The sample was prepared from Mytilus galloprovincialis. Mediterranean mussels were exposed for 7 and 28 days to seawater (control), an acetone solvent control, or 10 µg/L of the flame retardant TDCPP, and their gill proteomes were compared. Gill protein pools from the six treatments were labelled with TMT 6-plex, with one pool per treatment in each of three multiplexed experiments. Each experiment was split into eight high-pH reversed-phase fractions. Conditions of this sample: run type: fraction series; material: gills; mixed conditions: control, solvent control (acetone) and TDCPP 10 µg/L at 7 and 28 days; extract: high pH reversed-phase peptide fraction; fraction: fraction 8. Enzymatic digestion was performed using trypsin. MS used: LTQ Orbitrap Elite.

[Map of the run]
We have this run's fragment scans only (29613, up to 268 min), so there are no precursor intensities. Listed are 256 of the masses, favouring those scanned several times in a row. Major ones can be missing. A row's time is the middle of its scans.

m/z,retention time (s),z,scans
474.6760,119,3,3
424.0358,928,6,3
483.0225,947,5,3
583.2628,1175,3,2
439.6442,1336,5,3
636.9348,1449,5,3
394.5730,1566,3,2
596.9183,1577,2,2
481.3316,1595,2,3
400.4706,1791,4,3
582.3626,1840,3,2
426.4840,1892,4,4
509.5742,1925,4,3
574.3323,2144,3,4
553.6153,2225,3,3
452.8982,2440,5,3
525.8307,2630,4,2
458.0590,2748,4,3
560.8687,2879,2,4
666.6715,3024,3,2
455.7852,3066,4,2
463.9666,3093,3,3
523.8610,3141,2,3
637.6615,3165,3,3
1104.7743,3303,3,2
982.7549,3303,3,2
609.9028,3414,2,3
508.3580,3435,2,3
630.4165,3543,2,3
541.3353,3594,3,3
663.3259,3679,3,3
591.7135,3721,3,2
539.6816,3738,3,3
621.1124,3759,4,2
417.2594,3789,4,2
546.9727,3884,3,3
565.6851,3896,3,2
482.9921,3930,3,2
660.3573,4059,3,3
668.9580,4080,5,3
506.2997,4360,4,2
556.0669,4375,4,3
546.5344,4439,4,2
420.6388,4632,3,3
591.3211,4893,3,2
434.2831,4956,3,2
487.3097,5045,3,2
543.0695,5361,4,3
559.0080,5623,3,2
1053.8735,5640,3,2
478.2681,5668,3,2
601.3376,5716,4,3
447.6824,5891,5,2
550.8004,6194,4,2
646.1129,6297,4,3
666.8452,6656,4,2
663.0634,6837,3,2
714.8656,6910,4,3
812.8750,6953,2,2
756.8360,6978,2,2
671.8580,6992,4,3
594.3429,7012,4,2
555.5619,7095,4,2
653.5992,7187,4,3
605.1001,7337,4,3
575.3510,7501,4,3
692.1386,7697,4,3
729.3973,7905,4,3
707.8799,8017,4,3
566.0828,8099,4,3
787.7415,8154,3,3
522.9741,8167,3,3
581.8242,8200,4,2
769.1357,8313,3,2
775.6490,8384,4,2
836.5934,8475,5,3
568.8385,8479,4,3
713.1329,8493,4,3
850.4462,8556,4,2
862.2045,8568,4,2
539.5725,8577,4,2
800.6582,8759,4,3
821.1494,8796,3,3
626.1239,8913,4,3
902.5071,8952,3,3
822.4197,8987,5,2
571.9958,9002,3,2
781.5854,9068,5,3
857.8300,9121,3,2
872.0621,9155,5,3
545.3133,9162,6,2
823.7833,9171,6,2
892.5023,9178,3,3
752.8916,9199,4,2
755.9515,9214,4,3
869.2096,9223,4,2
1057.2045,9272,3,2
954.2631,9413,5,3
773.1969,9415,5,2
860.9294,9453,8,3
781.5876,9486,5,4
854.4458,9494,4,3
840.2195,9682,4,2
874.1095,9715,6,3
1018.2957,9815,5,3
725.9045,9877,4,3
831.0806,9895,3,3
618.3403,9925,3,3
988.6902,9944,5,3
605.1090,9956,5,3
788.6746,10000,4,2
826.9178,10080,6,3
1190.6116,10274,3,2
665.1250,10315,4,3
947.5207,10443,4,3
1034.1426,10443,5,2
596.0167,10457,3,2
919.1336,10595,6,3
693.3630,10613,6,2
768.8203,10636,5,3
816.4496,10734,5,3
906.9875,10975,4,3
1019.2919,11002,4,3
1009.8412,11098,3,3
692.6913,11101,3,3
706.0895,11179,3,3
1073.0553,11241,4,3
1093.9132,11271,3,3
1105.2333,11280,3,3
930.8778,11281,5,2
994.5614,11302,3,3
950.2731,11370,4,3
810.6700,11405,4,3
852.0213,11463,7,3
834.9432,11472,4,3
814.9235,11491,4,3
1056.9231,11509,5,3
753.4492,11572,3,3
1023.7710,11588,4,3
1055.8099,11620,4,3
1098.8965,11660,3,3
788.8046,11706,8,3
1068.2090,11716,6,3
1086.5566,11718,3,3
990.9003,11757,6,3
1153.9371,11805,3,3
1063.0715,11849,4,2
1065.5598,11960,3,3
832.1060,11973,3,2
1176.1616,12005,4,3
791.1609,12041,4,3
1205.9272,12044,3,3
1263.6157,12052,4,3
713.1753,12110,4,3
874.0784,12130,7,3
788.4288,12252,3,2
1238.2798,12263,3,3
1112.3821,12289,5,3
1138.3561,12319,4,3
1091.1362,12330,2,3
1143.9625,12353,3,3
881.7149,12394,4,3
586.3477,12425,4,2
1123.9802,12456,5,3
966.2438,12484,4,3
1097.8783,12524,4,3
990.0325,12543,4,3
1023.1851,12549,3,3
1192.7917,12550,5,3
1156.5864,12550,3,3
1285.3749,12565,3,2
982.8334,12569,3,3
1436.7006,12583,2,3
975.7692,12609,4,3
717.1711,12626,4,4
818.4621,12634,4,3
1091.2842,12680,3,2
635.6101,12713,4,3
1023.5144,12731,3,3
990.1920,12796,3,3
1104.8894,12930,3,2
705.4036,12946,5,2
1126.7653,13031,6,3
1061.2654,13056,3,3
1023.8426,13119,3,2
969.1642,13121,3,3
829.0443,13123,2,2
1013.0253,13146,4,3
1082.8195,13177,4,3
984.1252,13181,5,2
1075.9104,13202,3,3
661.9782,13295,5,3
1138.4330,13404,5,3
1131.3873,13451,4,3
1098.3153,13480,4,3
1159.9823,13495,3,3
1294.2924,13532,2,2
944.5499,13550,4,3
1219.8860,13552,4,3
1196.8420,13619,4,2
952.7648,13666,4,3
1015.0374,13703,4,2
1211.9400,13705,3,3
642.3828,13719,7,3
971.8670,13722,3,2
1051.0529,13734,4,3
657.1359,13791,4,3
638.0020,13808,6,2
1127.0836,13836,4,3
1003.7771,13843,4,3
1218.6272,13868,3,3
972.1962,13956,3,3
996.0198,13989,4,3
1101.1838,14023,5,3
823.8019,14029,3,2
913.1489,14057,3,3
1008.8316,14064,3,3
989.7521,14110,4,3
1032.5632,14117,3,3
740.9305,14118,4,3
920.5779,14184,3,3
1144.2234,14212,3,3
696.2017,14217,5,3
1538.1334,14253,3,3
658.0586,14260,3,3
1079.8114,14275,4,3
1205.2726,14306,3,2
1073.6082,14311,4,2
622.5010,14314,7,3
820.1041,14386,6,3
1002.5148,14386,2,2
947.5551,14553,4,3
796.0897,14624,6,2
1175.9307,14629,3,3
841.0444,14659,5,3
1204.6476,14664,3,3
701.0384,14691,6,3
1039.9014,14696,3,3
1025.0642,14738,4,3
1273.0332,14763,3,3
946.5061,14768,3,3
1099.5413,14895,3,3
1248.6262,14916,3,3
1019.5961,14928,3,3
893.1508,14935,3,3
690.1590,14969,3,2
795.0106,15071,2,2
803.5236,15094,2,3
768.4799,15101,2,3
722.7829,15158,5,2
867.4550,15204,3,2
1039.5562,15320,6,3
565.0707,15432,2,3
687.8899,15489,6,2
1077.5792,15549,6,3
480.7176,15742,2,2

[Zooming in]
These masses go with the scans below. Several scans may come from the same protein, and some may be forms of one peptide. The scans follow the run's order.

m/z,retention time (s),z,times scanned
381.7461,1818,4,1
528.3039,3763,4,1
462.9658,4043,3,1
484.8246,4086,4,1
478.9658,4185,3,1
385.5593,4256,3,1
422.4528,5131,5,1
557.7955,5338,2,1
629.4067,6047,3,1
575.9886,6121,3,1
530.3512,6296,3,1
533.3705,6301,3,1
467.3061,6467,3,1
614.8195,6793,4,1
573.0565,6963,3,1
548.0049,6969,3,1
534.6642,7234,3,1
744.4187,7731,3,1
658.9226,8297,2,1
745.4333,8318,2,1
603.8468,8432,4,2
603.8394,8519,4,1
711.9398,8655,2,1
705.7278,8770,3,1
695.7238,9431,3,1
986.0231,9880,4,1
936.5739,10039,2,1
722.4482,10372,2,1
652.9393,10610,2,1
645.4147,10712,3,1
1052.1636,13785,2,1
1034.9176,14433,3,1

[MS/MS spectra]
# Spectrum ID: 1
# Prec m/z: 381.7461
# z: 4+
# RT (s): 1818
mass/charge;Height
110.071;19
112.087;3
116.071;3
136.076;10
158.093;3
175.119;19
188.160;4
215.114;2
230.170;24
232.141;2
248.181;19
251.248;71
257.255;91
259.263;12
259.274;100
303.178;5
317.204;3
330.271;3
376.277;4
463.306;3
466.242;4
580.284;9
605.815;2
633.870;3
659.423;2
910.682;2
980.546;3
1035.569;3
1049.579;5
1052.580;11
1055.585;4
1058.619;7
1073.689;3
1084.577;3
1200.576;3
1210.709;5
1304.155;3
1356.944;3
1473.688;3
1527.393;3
ID: [+229.1629]-K[+229.1629]K[+229.1629]NYAGR [90%]
Source protein: Heterogeneous nuclear ribonucleoprotein U-like protein 1 (MGAL_10B089237, A0A8B6GMB0)
Peak assignments:
112.087	imm. R-NH3
136.076	imm. Y
158.093	y1-NH3+
175.119	y1+
215.114	y2-NH3+
230.170	whole tag
232.141	y2+
303.178	y3+
466.242	y4+
580.284	y5+

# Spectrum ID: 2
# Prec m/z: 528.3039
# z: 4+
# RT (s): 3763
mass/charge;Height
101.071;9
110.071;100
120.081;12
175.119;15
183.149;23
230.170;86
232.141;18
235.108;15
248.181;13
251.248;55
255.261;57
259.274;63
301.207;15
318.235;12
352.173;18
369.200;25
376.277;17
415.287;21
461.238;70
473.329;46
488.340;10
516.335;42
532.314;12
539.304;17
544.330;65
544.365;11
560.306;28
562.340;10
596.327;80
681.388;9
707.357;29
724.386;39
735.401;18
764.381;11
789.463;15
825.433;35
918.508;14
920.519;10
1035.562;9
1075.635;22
ID: [+229.1629]-AC[+57.0215]VTGK[+229.1629]PITQGGIHGR [99%]
Source protein: glutamate dehydrogenase [NAD(P)(+)] (MGAL_10B037537, A0A8B6DR79)
Peak assignments:
101.071	imm. Q
110.071	imm. H
175.119	y1+
230.170	whole tag
232.141	y2+
301.207	b1+
352.173	y3-NH3+
369.200	y3+
415.287	int. GK[+229.1629]
461.238	b2+
516.335	int. TGK[+229.1629]
532.314	a3+
539.304	y5+
560.306	b3+
596.327	y6+
707.357	y7-NH3+
724.386	y7+
825.433	y8+
1035.562	y10+
1075.635	b6+

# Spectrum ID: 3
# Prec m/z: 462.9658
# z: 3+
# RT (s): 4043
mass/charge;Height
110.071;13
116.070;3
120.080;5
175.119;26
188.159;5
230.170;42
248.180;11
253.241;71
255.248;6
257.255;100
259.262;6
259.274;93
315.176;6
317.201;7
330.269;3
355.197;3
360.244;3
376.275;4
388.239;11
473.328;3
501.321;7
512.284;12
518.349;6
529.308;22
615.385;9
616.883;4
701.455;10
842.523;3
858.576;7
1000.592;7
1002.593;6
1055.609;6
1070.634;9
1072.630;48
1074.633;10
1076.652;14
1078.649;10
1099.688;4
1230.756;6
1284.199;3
ID: [+229.1629]-SALK[+229.1629]PSGLR [99%]
Source protein: Glycine hydroxymethyltransferase (MGAL_10B065489, A0A8B6D9L9)
Peak assignments:
175.119	y1+
230.170	whole tag
317.201	b1+
360.244	a2+
388.239	b2+
473.328	a3+
501.321	b3+
512.284	y5-NH3+
529.308	y5+
858.576	b4+
1099.688	b7+

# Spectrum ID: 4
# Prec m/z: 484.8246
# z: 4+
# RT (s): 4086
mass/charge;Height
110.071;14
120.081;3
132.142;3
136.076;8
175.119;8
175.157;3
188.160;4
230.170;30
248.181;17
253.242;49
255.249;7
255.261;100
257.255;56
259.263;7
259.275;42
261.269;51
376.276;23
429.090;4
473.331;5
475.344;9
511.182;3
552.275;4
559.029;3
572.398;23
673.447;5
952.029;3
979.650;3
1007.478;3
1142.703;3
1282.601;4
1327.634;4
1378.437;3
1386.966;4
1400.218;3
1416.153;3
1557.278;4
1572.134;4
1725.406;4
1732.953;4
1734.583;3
ID: [+229.1629]-K[+229.1629]K[+229.1629]GYVTPVK[+229.1629] [90%]
Source protein: Cathepsin L (MGAL_10B040141, A0A8B6E8W0)
Peak assignments:
136.076	imm. Y
230.170	whole tag
376.276	y1+
475.344	y2+
572.398	y3+
673.447	y4+

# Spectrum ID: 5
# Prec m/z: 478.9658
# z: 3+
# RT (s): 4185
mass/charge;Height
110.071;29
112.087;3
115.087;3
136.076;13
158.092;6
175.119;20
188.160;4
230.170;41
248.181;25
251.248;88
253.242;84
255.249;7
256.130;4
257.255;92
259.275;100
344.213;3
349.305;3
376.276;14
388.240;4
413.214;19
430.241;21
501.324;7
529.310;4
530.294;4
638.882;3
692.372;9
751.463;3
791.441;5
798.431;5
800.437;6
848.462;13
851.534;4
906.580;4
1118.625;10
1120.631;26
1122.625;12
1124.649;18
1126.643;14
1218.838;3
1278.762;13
ID: [+229.1629]-K[+229.1629]GVYVPGTR [99%]
Source protein: RNA-binding protein Nova (MGAL_10B056144, A0A8B6DHI6)
Peak assignments:
112.087	imm. R-NH3
136.076	imm. Y
158.092	y1-NH3+
175.119	y1+
230.170	whole tag
413.214	y4-NH3+
430.241	y4+
529.310	y5+
692.372	y6+
791.441	y7+
848.462	y8+
906.580	b4+

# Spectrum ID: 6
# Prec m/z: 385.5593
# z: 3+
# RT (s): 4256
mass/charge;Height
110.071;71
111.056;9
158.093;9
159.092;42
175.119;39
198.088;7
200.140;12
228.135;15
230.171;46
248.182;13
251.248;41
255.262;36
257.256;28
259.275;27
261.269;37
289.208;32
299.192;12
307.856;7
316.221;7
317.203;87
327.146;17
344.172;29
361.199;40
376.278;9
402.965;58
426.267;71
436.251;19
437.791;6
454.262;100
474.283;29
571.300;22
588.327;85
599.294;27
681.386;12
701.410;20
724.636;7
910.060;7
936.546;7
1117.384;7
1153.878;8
ID: [+229.1629]-SHLLHYR [70%]; none of these [30%]
Source protein: Furin (MGAL_10B008195, A0A8B6G9K4), if the peptide is right
Peak assignments:
110.071	imm. H
158.093	y1-NH3+
175.119	y1+
230.171	whole tag
289.208	a1+
317.203	b1+
426.267	a2+
436.251	b2-H2O+
454.262	b2+
571.300	y4-NH3+
588.327	y4+
701.410	y5+

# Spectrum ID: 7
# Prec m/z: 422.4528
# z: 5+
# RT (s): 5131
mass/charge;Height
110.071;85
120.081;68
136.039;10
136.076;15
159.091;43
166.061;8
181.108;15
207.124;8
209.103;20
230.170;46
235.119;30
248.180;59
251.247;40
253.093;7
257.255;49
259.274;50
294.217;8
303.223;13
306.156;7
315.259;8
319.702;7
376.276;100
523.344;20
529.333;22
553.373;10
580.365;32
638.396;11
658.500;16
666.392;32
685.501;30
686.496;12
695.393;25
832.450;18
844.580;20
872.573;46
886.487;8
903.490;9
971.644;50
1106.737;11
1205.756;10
ID: [+229.1629]-K[+229.1629]VWVPHAHDGFK[+229.1629] [99%]
Source protein: Myosin VI (MGAL_10B023042, A0A8B6H0Z6)
Peak assignments:
110.071	imm. H
120.081	imm. F
159.091	imm. W
181.108	int. HA-CO
207.124	int. PH-CO
209.103	int. HA
230.170	whole tag
235.119	int. PH
253.093	int. HD
294.217	b1++
306.156	int. PHA
376.276	y1+
523.344	y2+
580.365	y3+
658.500	a2+
686.496	b2+
695.393	y4+
832.450	y5+
844.580	a3+
872.573	b3+
903.490	y6+
971.644	b4+
1205.756	b6+

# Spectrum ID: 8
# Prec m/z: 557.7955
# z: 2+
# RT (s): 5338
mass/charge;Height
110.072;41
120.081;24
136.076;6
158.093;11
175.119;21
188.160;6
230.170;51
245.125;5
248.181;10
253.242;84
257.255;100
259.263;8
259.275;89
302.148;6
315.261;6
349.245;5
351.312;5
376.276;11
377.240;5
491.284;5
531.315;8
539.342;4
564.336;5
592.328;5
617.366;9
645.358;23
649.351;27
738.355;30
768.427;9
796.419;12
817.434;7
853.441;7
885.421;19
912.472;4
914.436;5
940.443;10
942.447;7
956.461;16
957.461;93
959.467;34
ID: [+229.1629]-FGGTGFGSR [99%]
Source protein: RNA helicase (MGAL_10B055358, A0A8B6C6W9)
Peak assignments:
120.081	imm. F
158.093	y1-NH3+
175.119	y1+
230.170	whole tag
245.125	y2-NH3+
302.148	y3-NH3+
349.245	a1+
377.240	b1+
491.284	b3+
564.336	a4+
592.328	b4+
649.351	b5+
738.355	y8+
768.427	a6+
796.419	b6+
853.441	b7+

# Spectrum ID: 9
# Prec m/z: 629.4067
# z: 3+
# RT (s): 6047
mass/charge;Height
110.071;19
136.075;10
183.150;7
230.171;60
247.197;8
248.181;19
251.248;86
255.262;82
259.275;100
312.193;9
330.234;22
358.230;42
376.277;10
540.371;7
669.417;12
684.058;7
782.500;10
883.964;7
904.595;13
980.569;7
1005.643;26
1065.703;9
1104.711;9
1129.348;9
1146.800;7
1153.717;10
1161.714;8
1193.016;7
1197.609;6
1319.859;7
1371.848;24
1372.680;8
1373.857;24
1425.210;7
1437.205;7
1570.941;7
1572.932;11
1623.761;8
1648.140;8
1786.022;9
ID: [+229.1629]-QPITLVTGNK[+229.1629]K[+229.1629] [99%]
Source protein: Inosine triphosphate pyrophosphatase (MGAL_10B078439, A0A8B6HH69)
Peak assignments:
230.171	whole tag
312.193	int. PIT
330.234	a1+
358.230	b1+
376.277	y1+
540.371	a3+
669.417	b4+
782.500	b5+
904.595	y4+
1005.643	y5+
1104.711	y6+

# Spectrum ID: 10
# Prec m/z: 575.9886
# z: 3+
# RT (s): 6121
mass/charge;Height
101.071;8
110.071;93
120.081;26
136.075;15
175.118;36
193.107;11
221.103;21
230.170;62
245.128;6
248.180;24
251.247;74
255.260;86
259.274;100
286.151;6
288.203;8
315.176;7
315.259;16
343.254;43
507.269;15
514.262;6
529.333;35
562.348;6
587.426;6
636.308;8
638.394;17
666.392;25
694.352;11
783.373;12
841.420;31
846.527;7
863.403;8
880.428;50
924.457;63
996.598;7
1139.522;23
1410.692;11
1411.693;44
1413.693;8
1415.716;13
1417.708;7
ID: [+229.1629]-K[+229.1629]MQPFEGFQR [99%]
Source protein: Heterogeneous nuclear ribonucleoprotein U-like protein 1 (MGAL_10B089237, A0A8B6GMB0)
Peak assignments:
101.071	imm. Q
120.081	imm. F
175.118	y1+
230.170	whole tag
286.151	y2-NH3+
507.269	y4+
587.426	b1+
636.308	y5+
783.373	y6+
846.527	b3+
863.403	y7-NH3+
880.428	y7+
1139.522	y9+

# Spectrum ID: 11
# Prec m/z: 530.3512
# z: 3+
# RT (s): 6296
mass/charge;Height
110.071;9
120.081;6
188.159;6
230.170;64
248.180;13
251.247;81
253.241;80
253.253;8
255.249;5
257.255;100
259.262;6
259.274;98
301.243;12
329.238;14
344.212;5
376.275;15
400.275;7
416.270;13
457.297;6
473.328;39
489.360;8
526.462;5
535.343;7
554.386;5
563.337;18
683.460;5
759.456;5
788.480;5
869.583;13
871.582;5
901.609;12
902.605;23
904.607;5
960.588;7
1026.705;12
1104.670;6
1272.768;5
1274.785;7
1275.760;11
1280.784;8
ID: [+229.1629]-VSFPVK[+229.1629]PK[+229.1629] [99%]
Source protein: Nuclear migration protein nudC (MGAL_10B074680, A0A8B6GXZ3)
Peak assignments:
120.081	imm. F
230.170	whole tag
301.243	a1+
329.238	b1+
376.275	y1+
416.270	b2+
473.328	y2+
535.343	a3+
563.337	b3+
759.456	b5+
1026.705	y5+

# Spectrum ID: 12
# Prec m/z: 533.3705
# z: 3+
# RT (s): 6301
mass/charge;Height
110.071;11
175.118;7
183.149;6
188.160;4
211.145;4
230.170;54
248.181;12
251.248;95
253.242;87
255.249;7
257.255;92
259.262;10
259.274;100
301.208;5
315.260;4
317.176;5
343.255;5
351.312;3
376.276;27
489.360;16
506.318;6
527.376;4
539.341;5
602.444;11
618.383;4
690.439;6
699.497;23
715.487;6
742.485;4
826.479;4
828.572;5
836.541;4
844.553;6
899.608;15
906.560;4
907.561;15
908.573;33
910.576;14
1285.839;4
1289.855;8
ID: [+229.1629]-K[+229.1629]GALAPIIK[+229.1629] [90%]
Source protein: Intraflagellar transport protein 81 (MGAL_10B007580, A0A8B6FSL9)
Peak assignments:
230.170	whole tag
376.276	y1+
489.360	y2+
602.444	y3+
699.497	y4+
715.487	b3+
828.572	b4+
899.608	b5+

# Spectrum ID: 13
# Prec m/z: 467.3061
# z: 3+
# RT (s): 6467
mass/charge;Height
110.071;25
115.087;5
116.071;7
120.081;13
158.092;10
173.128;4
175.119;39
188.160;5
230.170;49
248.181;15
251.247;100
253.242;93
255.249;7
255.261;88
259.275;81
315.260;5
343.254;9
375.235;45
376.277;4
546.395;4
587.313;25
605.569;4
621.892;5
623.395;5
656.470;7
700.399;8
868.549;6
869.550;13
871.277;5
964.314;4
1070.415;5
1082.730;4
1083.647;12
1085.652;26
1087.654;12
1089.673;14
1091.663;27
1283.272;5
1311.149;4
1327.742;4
ID: [+229.1629]-LK[+229.1629]LPDSLR [90%]
Source protein: Uncharacterized protein (MGAL_10B000692, A0A8B6E882)
Peak assignments:
158.092	y1-NH3+
175.119	y1+
230.170	whole tag
315.260	a1+
343.254	b1+
375.235	y3+
587.313	y5+
700.399	y6+

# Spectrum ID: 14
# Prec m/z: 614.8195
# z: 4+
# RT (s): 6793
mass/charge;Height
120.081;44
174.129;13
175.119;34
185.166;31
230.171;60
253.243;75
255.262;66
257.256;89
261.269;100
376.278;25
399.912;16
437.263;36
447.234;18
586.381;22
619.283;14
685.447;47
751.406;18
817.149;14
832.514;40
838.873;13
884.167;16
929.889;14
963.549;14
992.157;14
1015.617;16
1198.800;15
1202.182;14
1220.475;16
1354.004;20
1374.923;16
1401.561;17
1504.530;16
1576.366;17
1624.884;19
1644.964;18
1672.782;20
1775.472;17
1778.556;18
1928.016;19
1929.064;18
ID: VIK[+229.1629]DFMIQGGDFTRGDGTGGR [90%]
Source protein: Peptidyl-prolyl cis-trans isomerase (MGAL_10B022338, A0A8B6C6Z2)
Peak assignments:
120.081	imm. F
175.119	y1+
185.166	a2+
230.171	whole tag
447.234	y5+
586.381	int. IK[+229.1629]D
619.283	y7+
685.447	b4+
751.406	int. K[+229.1629]DFM
832.514	b5+
963.549	b6+

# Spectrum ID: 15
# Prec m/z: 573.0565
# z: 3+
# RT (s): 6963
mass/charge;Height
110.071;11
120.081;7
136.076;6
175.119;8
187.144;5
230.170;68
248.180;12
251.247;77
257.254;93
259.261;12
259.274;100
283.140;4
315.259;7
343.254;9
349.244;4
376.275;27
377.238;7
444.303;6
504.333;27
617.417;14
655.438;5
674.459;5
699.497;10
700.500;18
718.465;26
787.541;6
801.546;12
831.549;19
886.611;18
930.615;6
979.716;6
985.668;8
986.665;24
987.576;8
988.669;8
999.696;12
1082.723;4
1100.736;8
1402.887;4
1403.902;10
ID: [+229.1629]-K[+229.1629]SLVLTIQK[+229.1629] [99%]
Source protein: Nuclear migration protein nudC (MGAL_10B074680, A0A8B6GXZ3)
Peak assignments:
230.170	whole tag
376.275	y1+
504.333	y2+
617.417	y3+
674.459	b2+
718.465	y4+
787.541	b3+
831.549	y5+
886.611	b4+
930.615	y6+
999.696	b5+
1082.723	b6-H2O+
1100.736	b6+

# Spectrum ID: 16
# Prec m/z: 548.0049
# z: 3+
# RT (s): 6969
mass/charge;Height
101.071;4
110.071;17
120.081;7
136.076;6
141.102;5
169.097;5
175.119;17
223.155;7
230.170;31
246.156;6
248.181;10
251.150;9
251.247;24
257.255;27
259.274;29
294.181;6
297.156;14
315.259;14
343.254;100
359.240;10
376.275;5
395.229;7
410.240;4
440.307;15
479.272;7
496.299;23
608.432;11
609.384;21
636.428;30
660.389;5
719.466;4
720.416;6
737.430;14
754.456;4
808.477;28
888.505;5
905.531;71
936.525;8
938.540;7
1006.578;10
ID: [+229.1629]-LPPVTPAQIHIAR [99%]
Source protein: Radial spoke head protein 4A (MGAL_10B056313, A0A8B6FT60)
Peak assignments:
101.071	imm. Q
110.071	imm. H
141.102	int. PA-CO
169.097	int. PA
175.119	y1+
223.155	int. IH-CO
230.170	whole tag
246.156	y2+
251.150	int. IH
294.181	int. PPV
297.156	int. PAQ
315.259	a1+
343.254	b1+
359.240	y3+
395.229	int. PPVT
410.240	int. PAQI
440.307	b2+
479.272	y4-NH3+
496.299	y4+
608.432	a4+
609.384	y5+
636.428	b4+
719.466	b5-H2O+
720.416	y6-NH3+
808.477	y7+
888.505	y8-NH3+
905.531	y8+
1006.578	y9+

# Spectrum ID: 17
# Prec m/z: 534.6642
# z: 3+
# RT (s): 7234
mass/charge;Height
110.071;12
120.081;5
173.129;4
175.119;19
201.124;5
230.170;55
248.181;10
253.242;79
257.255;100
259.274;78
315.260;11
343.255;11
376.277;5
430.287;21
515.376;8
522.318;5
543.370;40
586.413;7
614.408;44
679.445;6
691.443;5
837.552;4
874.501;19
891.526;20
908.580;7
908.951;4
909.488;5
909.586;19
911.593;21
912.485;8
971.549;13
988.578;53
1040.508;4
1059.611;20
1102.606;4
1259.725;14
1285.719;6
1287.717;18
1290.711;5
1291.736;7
ID: [+229.1629]-LSLAPPDK[+229.1629]FR [99%]
Source protein: Myosin VI (MGAL_10B023042, A0A8B6H0Z6)
Peak assignments:
120.081	imm. F
175.119	y1+
230.170	whole tag
315.260	a1+
343.255	b1+
430.287	b2+
515.376	a3+
543.370	b3+
586.413	a4+
614.408	b4+
679.445	y3+
874.501	y5-NH3+
891.526	y5+
971.549	y6-NH3+
988.578	y6+
1059.611	y7+
1259.725	y9+

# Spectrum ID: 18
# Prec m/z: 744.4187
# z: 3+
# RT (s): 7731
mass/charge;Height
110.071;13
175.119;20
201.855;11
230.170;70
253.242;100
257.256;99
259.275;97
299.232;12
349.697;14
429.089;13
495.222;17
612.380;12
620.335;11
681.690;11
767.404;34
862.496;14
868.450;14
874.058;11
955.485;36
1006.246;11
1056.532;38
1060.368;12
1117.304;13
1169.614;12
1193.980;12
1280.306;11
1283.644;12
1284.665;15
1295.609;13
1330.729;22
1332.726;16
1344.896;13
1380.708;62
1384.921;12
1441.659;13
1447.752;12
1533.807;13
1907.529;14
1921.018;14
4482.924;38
ID: [+229.1629]-TK[+229.1629]YPNLTSTFASVTSR [99%]
Source protein: Sperm-tail PG-rich repeat-containing protein 2 (MGAL_10B022524, A0A8B6CR00)
Peak assignments:
175.119	y1+
230.170	whole tag
620.335	y6+
767.404	y7+
868.450	y8+
955.485	y9+
1056.532	y10+
1169.614	y11+
1380.708	y13+

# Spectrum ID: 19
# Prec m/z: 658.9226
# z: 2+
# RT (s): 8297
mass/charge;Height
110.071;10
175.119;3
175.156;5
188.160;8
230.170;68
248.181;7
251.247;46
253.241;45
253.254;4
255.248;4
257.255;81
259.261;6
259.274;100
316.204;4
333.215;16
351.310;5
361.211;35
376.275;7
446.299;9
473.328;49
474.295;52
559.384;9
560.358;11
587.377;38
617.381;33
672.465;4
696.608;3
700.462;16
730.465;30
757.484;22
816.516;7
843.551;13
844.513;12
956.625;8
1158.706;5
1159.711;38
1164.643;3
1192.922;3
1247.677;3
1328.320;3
ID: [+229.1629]-MLILGSPK[+229.1629] [99%]
Source protein: Glycoside hydrolase family 5 domain-containing protein (MGAL_10B049370, A0A8B6EGW6)
Peak assignments:
230.170	whole tag
333.215	a1+
361.211	b1+
376.275	y1+
446.299	a2+
473.328	y2+
474.295	b2+
559.384	a3+
560.358	y3+
587.377	b3+
617.381	y4+
672.465	a4+
700.462	b4+
730.465	y5+
757.484	b5+
816.516	a6+
843.551	y6+
844.513	b6+
956.625	y7+

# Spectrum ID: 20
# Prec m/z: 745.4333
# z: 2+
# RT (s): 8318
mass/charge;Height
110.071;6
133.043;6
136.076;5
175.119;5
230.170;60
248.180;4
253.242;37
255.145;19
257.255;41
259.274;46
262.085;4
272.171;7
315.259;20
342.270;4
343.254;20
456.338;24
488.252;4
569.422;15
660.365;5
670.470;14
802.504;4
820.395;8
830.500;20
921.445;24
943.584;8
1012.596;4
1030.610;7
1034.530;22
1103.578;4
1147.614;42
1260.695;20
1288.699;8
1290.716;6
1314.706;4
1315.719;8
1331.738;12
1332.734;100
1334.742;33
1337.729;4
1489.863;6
ID: [+229.1629]-ILITC[+57.0215]LSTSPR [99%]
Source protein: Inosine triphosphate pyrophosphatase (MGAL_10B078439, A0A8B6HH69)
Peak assignments:
133.043	imm. C(cam)
175.119	y1+
230.170	whole tag
255.145	y2-NH3+
272.171	y2+
315.259	a1+
343.254	b1+
456.338	b2+
488.252	int. LITC[+57.0215]
569.422	b3+
660.365	y6+
670.470	b4+
802.504	a5+
820.395	y7+
830.500	b5+
921.445	y8+
943.584	b6+
1012.596	b7-H2O+
1030.610	b7+
1034.530	y9+
1147.614	y10+
1489.863	precursor+

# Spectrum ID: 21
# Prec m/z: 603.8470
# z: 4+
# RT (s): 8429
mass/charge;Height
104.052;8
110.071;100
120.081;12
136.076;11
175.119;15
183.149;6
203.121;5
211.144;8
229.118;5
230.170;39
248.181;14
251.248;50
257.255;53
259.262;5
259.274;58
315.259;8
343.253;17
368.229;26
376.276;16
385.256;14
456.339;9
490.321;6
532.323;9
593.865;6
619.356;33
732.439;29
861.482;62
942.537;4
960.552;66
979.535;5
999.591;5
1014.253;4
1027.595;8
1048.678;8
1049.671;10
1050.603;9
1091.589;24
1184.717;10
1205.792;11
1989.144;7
ID: [+229.1629]-IIK[+229.1629]PC[+57.0215]NHMVEISFPLR [99%]
Source protein: glutamate dehydrogenase [NAD(P)(+)] (MGAL_10B037537, A0A8B6DR79)
Peak assignments:
104.052	imm. M
110.071	imm. H
120.081	imm. F
175.119	y1+
183.149	int. PL-CO
211.144	int. PL
229.118	int. VE
230.170	whole tag
315.259	a1+
343.253	b1+
368.229	y3-NH3+
385.256	y3+
456.339	b2+
532.323	y4+
619.356	y5+
732.439	y6+
861.482	y7+
942.537	y8-H2O+
960.552	y8+
1091.589	y9+
1184.717	b6+

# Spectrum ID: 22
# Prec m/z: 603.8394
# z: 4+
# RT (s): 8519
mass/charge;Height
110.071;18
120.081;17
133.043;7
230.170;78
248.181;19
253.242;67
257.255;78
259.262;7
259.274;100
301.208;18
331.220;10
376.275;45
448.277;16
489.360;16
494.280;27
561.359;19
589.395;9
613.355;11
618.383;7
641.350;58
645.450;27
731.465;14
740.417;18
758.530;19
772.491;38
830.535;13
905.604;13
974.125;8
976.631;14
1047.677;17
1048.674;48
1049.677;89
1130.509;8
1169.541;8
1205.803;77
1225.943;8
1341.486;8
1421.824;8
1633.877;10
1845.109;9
ID: [+229.1629]-TYFVC[+57.0215]NDPGK[+229.1629]PWIK[+229.1629] [99%]
Source protein: Radial spoke head protein 4A (MGAL_10B056313, A0A8B6FT60)
Peak assignments:
120.081	imm. F
133.043	imm. C(cam)
230.170	whole tag
331.220	b1+
376.275	y1+
489.360	y2+
494.280	b2+
613.355	a3+
641.350	b3+
740.417	b4+
772.491	y4+

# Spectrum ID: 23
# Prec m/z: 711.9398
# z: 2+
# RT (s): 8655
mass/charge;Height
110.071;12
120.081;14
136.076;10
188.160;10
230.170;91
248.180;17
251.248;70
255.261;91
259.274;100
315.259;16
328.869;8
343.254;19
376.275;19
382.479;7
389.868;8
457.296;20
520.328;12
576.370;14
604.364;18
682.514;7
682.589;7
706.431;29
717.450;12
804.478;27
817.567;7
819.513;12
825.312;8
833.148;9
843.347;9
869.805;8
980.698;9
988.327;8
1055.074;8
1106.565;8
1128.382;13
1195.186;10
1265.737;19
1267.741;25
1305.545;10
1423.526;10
ID: [+229.1629]-LNFISVGSK[+229.1629] [99%]
Source protein: Myosin VI (MGAL_10B023042, A0A8B6H0Z6)
Peak assignments:
120.081	imm. F
230.170	whole tag
315.259	a1+
343.254	b1+
376.275	y1+
457.296	b2+
520.328	y3+
576.370	a3+
604.364	b3+
706.431	y5+
717.450	b4+
804.478	b5+
819.513	y6+

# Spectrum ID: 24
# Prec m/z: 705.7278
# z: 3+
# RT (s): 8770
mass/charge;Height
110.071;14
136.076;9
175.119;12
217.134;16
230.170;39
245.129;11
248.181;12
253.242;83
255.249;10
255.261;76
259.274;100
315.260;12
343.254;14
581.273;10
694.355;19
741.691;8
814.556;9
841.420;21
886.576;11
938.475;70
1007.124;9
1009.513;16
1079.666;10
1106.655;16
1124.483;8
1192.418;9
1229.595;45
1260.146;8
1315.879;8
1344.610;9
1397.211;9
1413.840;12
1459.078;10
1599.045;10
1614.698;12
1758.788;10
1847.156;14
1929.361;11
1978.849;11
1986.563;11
ID: [+229.1629]-LK[+229.1629]ADGYAPFLSMTSR [99%]
Source protein: Sperm-tail PG-rich repeat-containing protein 2 (MGAL_10B022524, A0A8B6CR00)
Peak assignments:
136.076	imm. Y
175.119	y1+
230.170	whole tag
315.260	a1+
343.254	b1+
581.273	y5+
694.355	y6+
841.420	y7+
886.576	b4+
938.475	y8+
1009.513	y9+
1106.655	b6+
1229.595	y11+
1344.610	y12+

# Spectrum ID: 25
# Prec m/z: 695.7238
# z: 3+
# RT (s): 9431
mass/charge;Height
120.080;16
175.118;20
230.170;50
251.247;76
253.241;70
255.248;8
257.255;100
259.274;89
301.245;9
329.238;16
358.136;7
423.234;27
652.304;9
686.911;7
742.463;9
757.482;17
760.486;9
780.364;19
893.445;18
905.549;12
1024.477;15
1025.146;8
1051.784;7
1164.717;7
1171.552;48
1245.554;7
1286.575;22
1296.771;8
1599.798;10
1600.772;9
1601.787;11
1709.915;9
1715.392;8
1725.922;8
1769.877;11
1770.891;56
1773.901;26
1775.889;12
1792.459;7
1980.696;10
ID: [+229.1629]-VIK[+229.1629]DFMIQGGDFTR [99%]
Source protein: Peptidyl-prolyl cis-trans isomerase (MGAL_10B022338, A0A8B6C6Z2)
Peak assignments:
120.080	imm. F
175.118	y1+
230.170	whole tag
301.245	a1+
329.238	b1+
358.136	int. QGGD
423.234	y3+
652.304	y6+
780.364	y7+
893.445	y8+
1024.477	y9+
1171.552	y10+
1286.575	y11+

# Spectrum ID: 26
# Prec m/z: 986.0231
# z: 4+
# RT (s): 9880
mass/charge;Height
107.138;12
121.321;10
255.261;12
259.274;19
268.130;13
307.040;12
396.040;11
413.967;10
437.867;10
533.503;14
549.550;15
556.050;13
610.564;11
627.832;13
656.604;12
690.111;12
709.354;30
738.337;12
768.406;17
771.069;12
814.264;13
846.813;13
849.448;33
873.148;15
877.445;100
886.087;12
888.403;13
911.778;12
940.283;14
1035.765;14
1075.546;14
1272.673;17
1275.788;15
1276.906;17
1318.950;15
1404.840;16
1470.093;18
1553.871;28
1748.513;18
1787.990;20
ID: [+229.1629]-VYC[+57.0215]GPAPTC[+57.0215]TVTTASLASAHIDYTTK[+229.1629]PAIIFR [60%]; none of these [40%]
Source protein: Host cell factor (MGAL_10B076737, A0A8B6BJE7), if the peptide is right
Peak assignments:
709.354	b4+
849.448	a6+
877.445	b6+
1075.546	b8+
1275.788	y9+
1553.871	y11+

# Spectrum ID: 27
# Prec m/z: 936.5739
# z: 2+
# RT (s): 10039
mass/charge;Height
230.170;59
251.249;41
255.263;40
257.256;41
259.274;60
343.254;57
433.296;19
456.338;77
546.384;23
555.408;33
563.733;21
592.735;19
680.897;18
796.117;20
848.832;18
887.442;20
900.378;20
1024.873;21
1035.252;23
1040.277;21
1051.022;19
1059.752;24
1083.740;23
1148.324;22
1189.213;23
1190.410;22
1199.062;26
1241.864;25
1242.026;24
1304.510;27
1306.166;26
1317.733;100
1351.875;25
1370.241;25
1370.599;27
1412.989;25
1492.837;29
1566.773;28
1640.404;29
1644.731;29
ID: [+229.1629]-ILVPNSTAGMIIGK[+229.1629] [90%]
Source protein: RNA-binding protein Nova (MGAL_10B056144, A0A8B6DHI6)
Peak assignments:
230.170	whole tag
343.254	b1+
433.296	y2+
456.338	b2+
546.384	y3+
555.408	b3+
1317.733	y11+

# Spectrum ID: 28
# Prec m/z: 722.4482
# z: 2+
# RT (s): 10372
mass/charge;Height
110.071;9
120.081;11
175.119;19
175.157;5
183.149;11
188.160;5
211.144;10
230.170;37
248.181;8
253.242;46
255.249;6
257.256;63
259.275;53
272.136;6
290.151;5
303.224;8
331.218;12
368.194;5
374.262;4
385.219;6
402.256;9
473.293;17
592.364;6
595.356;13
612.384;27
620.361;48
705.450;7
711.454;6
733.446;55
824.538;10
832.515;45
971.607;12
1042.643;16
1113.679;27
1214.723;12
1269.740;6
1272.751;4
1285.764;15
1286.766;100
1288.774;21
ID: [+229.1629]-TAAFLVPILNR [99%]
Source protein: RNA helicase (MGAL_10B055358, A0A8B6C6W9)
Peak assignments:
120.081	imm. F
175.119	y1+
183.149	int. PI-CO
211.144	int. PI
230.170	whole tag
272.136	y2-NH3+
290.151	int. AAF
303.224	a1+
331.218	b1+
374.262	a2+
385.219	y3-NH3+
402.256	b2+
473.293	b3+
592.364	a4+
595.356	y5-NH3+
612.384	y5+
620.361	b4+
705.450	a5+
711.454	y6+
733.446	b5+
824.538	y7+
832.515	b6+
971.607	y8+
1042.643	b8+
1113.679	y10+

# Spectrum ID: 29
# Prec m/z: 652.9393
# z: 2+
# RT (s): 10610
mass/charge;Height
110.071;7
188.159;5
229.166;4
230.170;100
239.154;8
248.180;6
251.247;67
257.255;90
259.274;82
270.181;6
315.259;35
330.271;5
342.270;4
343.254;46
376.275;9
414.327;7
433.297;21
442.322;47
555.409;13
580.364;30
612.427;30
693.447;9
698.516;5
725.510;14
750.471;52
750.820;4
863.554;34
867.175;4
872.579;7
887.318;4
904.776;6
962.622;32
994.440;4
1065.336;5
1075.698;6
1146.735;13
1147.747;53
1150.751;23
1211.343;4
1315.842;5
ID: [+229.1629]-IVIGLFGK[+229.1629] [99%]
Source protein: Peptidyl-prolyl cis-trans isomerase (MGAL_10B022338, A0A8B6C6Z2)
Peak assignments:
230.170	whole tag
270.181	int. VIG
315.259	a1+
343.254	b1+
376.275	y1+
414.327	a2+
433.297	y2+
442.322	b2+
555.409	b3+
580.364	y3+
612.427	b4+
693.447	y4+
725.510	b5+
750.471	y5+
863.554	y6+
872.579	b6+
962.622	y7+

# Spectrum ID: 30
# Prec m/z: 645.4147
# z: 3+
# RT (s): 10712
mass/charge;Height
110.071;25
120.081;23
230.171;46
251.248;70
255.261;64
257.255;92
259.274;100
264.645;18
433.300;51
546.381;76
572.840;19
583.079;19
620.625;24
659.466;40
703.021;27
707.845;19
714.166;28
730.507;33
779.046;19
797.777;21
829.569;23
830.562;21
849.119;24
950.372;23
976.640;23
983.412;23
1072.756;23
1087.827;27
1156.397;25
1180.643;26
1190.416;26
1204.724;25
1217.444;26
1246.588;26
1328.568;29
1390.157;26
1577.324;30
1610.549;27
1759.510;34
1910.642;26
ID: [+229.1629]-K[+229.1629]LEEFVAILGK[+229.1629] [99%]
Source protein: Inosine triphosphate pyrophosphatase (MGAL_10B078439, A0A8B6HH69)
Peak assignments:
120.081	imm. F
230.171	whole tag
433.300	y2+
546.381	y3+
659.466	y4+
730.507	y5+
829.569	b3+
976.640	y7+
1204.724	b6+

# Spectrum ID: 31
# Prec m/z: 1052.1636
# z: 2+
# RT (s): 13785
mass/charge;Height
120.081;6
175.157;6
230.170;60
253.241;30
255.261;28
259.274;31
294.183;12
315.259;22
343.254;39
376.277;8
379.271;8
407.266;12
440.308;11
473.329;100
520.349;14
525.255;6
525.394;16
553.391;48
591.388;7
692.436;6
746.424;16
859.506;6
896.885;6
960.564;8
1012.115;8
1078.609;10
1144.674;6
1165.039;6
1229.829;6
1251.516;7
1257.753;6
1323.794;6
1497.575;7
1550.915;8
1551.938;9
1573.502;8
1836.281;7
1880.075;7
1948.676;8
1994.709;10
ID: [+229.1629]-LPLPPVLLATLGTDPK[+229.1629] [99%]
Source protein: Cytosolic nonspecific dipeptidase (MGAL_10B086191, A0A8B6FDT4)
Peak assignments:
230.170	whole tag
294.183	int. PPV
315.259	a1+
343.254	b1+
376.277	y1+
407.266	int. LPPV
440.308	b2+
473.329	y2+
520.349	int. PPVLL
525.394	a3+
553.391	b3+
591.388	int. PPVLLA
746.424	y5+
859.506	y6+
960.564	y7+
1144.674	y9+
1257.753	y10+
1550.915	y13+

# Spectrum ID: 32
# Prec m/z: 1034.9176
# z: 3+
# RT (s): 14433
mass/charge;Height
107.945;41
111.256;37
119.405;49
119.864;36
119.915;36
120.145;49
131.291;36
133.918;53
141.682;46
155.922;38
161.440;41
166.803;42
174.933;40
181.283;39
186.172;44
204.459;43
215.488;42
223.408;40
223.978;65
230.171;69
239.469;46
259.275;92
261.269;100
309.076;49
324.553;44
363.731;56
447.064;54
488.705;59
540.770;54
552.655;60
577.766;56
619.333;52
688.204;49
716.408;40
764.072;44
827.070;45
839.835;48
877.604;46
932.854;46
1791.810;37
ID: no peptide assigned

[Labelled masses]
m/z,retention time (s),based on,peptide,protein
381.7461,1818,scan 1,[+229.1629]-K[+229.1629]K[+229.1629]NYAGR,Heterogeneous nuclear ribonucleoprotein U-like protein 1 (A0A8B6GMB0)
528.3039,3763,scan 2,[+229.1629]-AC[+57.0215]VTGK[+229.1629]PITQGGIHGR,glutamate dehydrogenase [NAD(P)(+)] (A0A8B6DR79)
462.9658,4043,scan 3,[+229.1629]-SALK[+229.1629]PSGLR,Glycine hydroxymethyltransferase (A0A8B6D9L9)
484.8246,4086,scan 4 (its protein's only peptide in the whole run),[+229.1629]-K[+229.1629]K[+229.1629]GYVTPVK[+229.1629],Cathepsin L (A0A8B6E8W0) (rests on one peptide)
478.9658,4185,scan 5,[+229.1629]-K[+229.1629]GVYVPGTR,RNA-binding protein Nova (A0A8B6DHI6)
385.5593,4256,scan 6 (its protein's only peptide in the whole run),[+229.1629]-SHLLHYR (uncertain),"Furin (A0A8B6G9K4), if the peptide is right (rests on one peptide)"
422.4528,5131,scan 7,[+229.1629]-K[+229.1629]VWVPHAHDGFK[+229.1629],Myosin VI (A0A8B6H0Z6)
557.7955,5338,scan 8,[+229.1629]-FGGTGFGSR,RNA helicase (A0A8B6C6W9)
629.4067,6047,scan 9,[+229.1629]-QPITLVTGNK[+229.1629]K[+229.1629],Inosine triphosphate pyrophosphatase (A0A8B6HH69)
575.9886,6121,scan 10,[+229.1629]-K[+229.1629]MQPFEGFQR,Heterogeneous nuclear ribonucleoprotein U-like protein 1 (A0A8B6GMB0)
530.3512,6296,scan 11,[+229.1629]-VSFPVK[+229.1629]PK[+229.1629],Nuclear migration protein nudC (A0A8B6GXZ3)
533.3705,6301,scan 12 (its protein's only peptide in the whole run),[+229.1629]-K[+229.1629]GALAPIIK[+229.1629],Intraflagellar transport protein 81 (A0A8B6FSL9) (rests on one peptide)
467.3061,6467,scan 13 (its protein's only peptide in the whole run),[+229.1629]-LK[+229.1629]LPDSLR,Uncharacterized protein (A0A8B6E882) (rests on one peptide)
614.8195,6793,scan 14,VIK[+229.1629]DFMIQGGDFTRGDGTGGR,Peptidyl-prolyl cis-trans isomerase (A0A8B6C6Z2)
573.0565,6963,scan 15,[+229.1629]-K[+229.1629]SLVLTIQK[+229.1629],Nuclear migration protein nudC (A0A8B6GXZ3)
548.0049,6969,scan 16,[+229.1629]-LPPVTPAQIHIAR,Radial spoke head protein 4A (A0A8B6FT60)
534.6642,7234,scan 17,[+229.1629]-LSLAPPDK[+229.1629]FR,Myosin VI (A0A8B6H0Z6)
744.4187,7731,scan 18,[+229.1629]-TK[+229.1629]YPNLTSTFASVTSR,Sperm-tail PG-rich repeat-containing protein 2 (A0A8B6CR00)
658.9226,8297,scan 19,[+229.1629]-MLILGSPK[+229.1629],Glycoside hydrolase family 5 domain-containing protein (A0A8B6EGW6)
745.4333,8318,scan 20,[+229.1629]-ILITC[+57.0215]LSTSPR,Inosine triphosphate pyrophosphatase (A0A8B6HH69)
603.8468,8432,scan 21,[+229.1629]-IIK[+229.1629]PC[+57.0215]NHMVEISFPLR,glutamate dehydrogenase [NAD(P)(+)] (A0A8B6DR79)
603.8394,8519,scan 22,[+229.1629]-TYFVC[+57.0215]NDPGK[+229.1629]PWIK[+229.1629],Radial spoke head protein 4A (A0A8B6FT60)
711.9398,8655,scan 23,[+229.1629]-LNFISVGSK[+229.1629],Myosin VI (A0A8B6H0Z6)
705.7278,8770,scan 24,[+229.1629]-LK[+229.1629]ADGYAPFLSMTSR,Sperm-tail PG-rich repeat-containing protein 2 (A0A8B6CR00)
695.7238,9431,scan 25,[+229.1629]-VIK[+229.1629]DFMIQGGDFTR,Peptidyl-prolyl cis-trans isomerase (A0A8B6C6Z2)
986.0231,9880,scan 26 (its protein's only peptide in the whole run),[+229.1629]-VYC[+57.0215]GPAPTC[+57.0215]TVTTASLASAHIDYTTK[+229.1629]PAIIFR (uncertain),"Host cell factor (A0A8B6BJE7), if the peptide is right (rests on one peptide)"
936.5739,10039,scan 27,[+229.1629]-ILVPNSTAGMIIGK[+229.1629],RNA-binding protein Nova (A0A8B6DHI6)
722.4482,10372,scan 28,[+229.1629]-TAAFLVPILNR,RNA helicase (A0A8B6C6W9)
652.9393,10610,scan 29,[+229.1629]-IVIGLFGK[+229.1629],Peptidyl-prolyl cis-trans isomerase (A0A8B6C6Z2)
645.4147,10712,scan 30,[+229.1629]-K[+229.1629]LEEFVAILGK[+229.1629],Inosine triphosphate pyrophosphatase (A0A8B6HH69)
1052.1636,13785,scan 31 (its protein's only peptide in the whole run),[+229.1629]-LPLPPVLLATLGTDPK[+229.1629],Cytosolic nonspecific dipeptidase (A0A8B6FDT4) (rests on one peptide)
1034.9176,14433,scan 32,unlabelled,-

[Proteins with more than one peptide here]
- Scans 1 and 10: 2 peptides of Heterogeneous nuclear ribonucleoprotein U-like protein 1 (MGAL_10B089237, A0A8B6GMB0). These scans cover residues 471-477 and 518-527 of its 823 residues.
- Scans 2 and 21: 2 peptides of glutamate dehydrogenase [NAD(P)(+)] (MGAL_10B037537, A0A8B6DR79). These scans cover residues 92-107 and 237-252 of its 542 residues.
- Scans 5 and 27: 2 peptides of RNA-binding protein Nova (MGAL_10B056144, A0A8B6DHI6). These scans cover residues 142-155 and 559-567 of its 604 residues.
- Scans 7, 17 and 23: 3 peptides of Myosin VI (MGAL_10B023042, A0A8B6H0Z6). These scans cover residues 6-17, 264-273 and 633-641 of its 1258 residues.
- Scans 8 and 28: 2 peptides of RNA helicase (MGAL_10B055358, A0A8B6C6W9). These scans cover residues 399-409 and 759-767 of its 820 residues.
- Scans 9, 20 and 30: 3 peptides of Inosine triphosphate pyrophosphatase (MGAL_10B078439, A0A8B6HH69). These scans cover residues 266-276 and 343-364 of its 530 residues.
- Scans 11 and 15: 2 peptides of Nuclear migration protein nudC (MGAL_10B074680, A0A8B6GXZ3). These scans cover residues 191-198 and 241-249 of its 333 residues.
- Scans 14, 25 and 29: 3 peptides of Peptidyl-prolyl cis-trans isomerase (MGAL_10B022338, A0A8B6C6Z2). These scans cover residues 43-50 and 84-104 of its 208 residues.
- Scans 16 and 22: 2 peptides of Radial spoke head protein 4A (MGAL_10B056313, A0A8B6FT60). These scans cover residues 244-270 of its 528 residues.
- Scans 18 and 24: 2 peptides of Sperm-tail PG-rich repeat-containing protein 2 (MGAL_10B022524, A0A8B6CR00). These scans cover residues 127-141 and 504-519 of its 672 residues.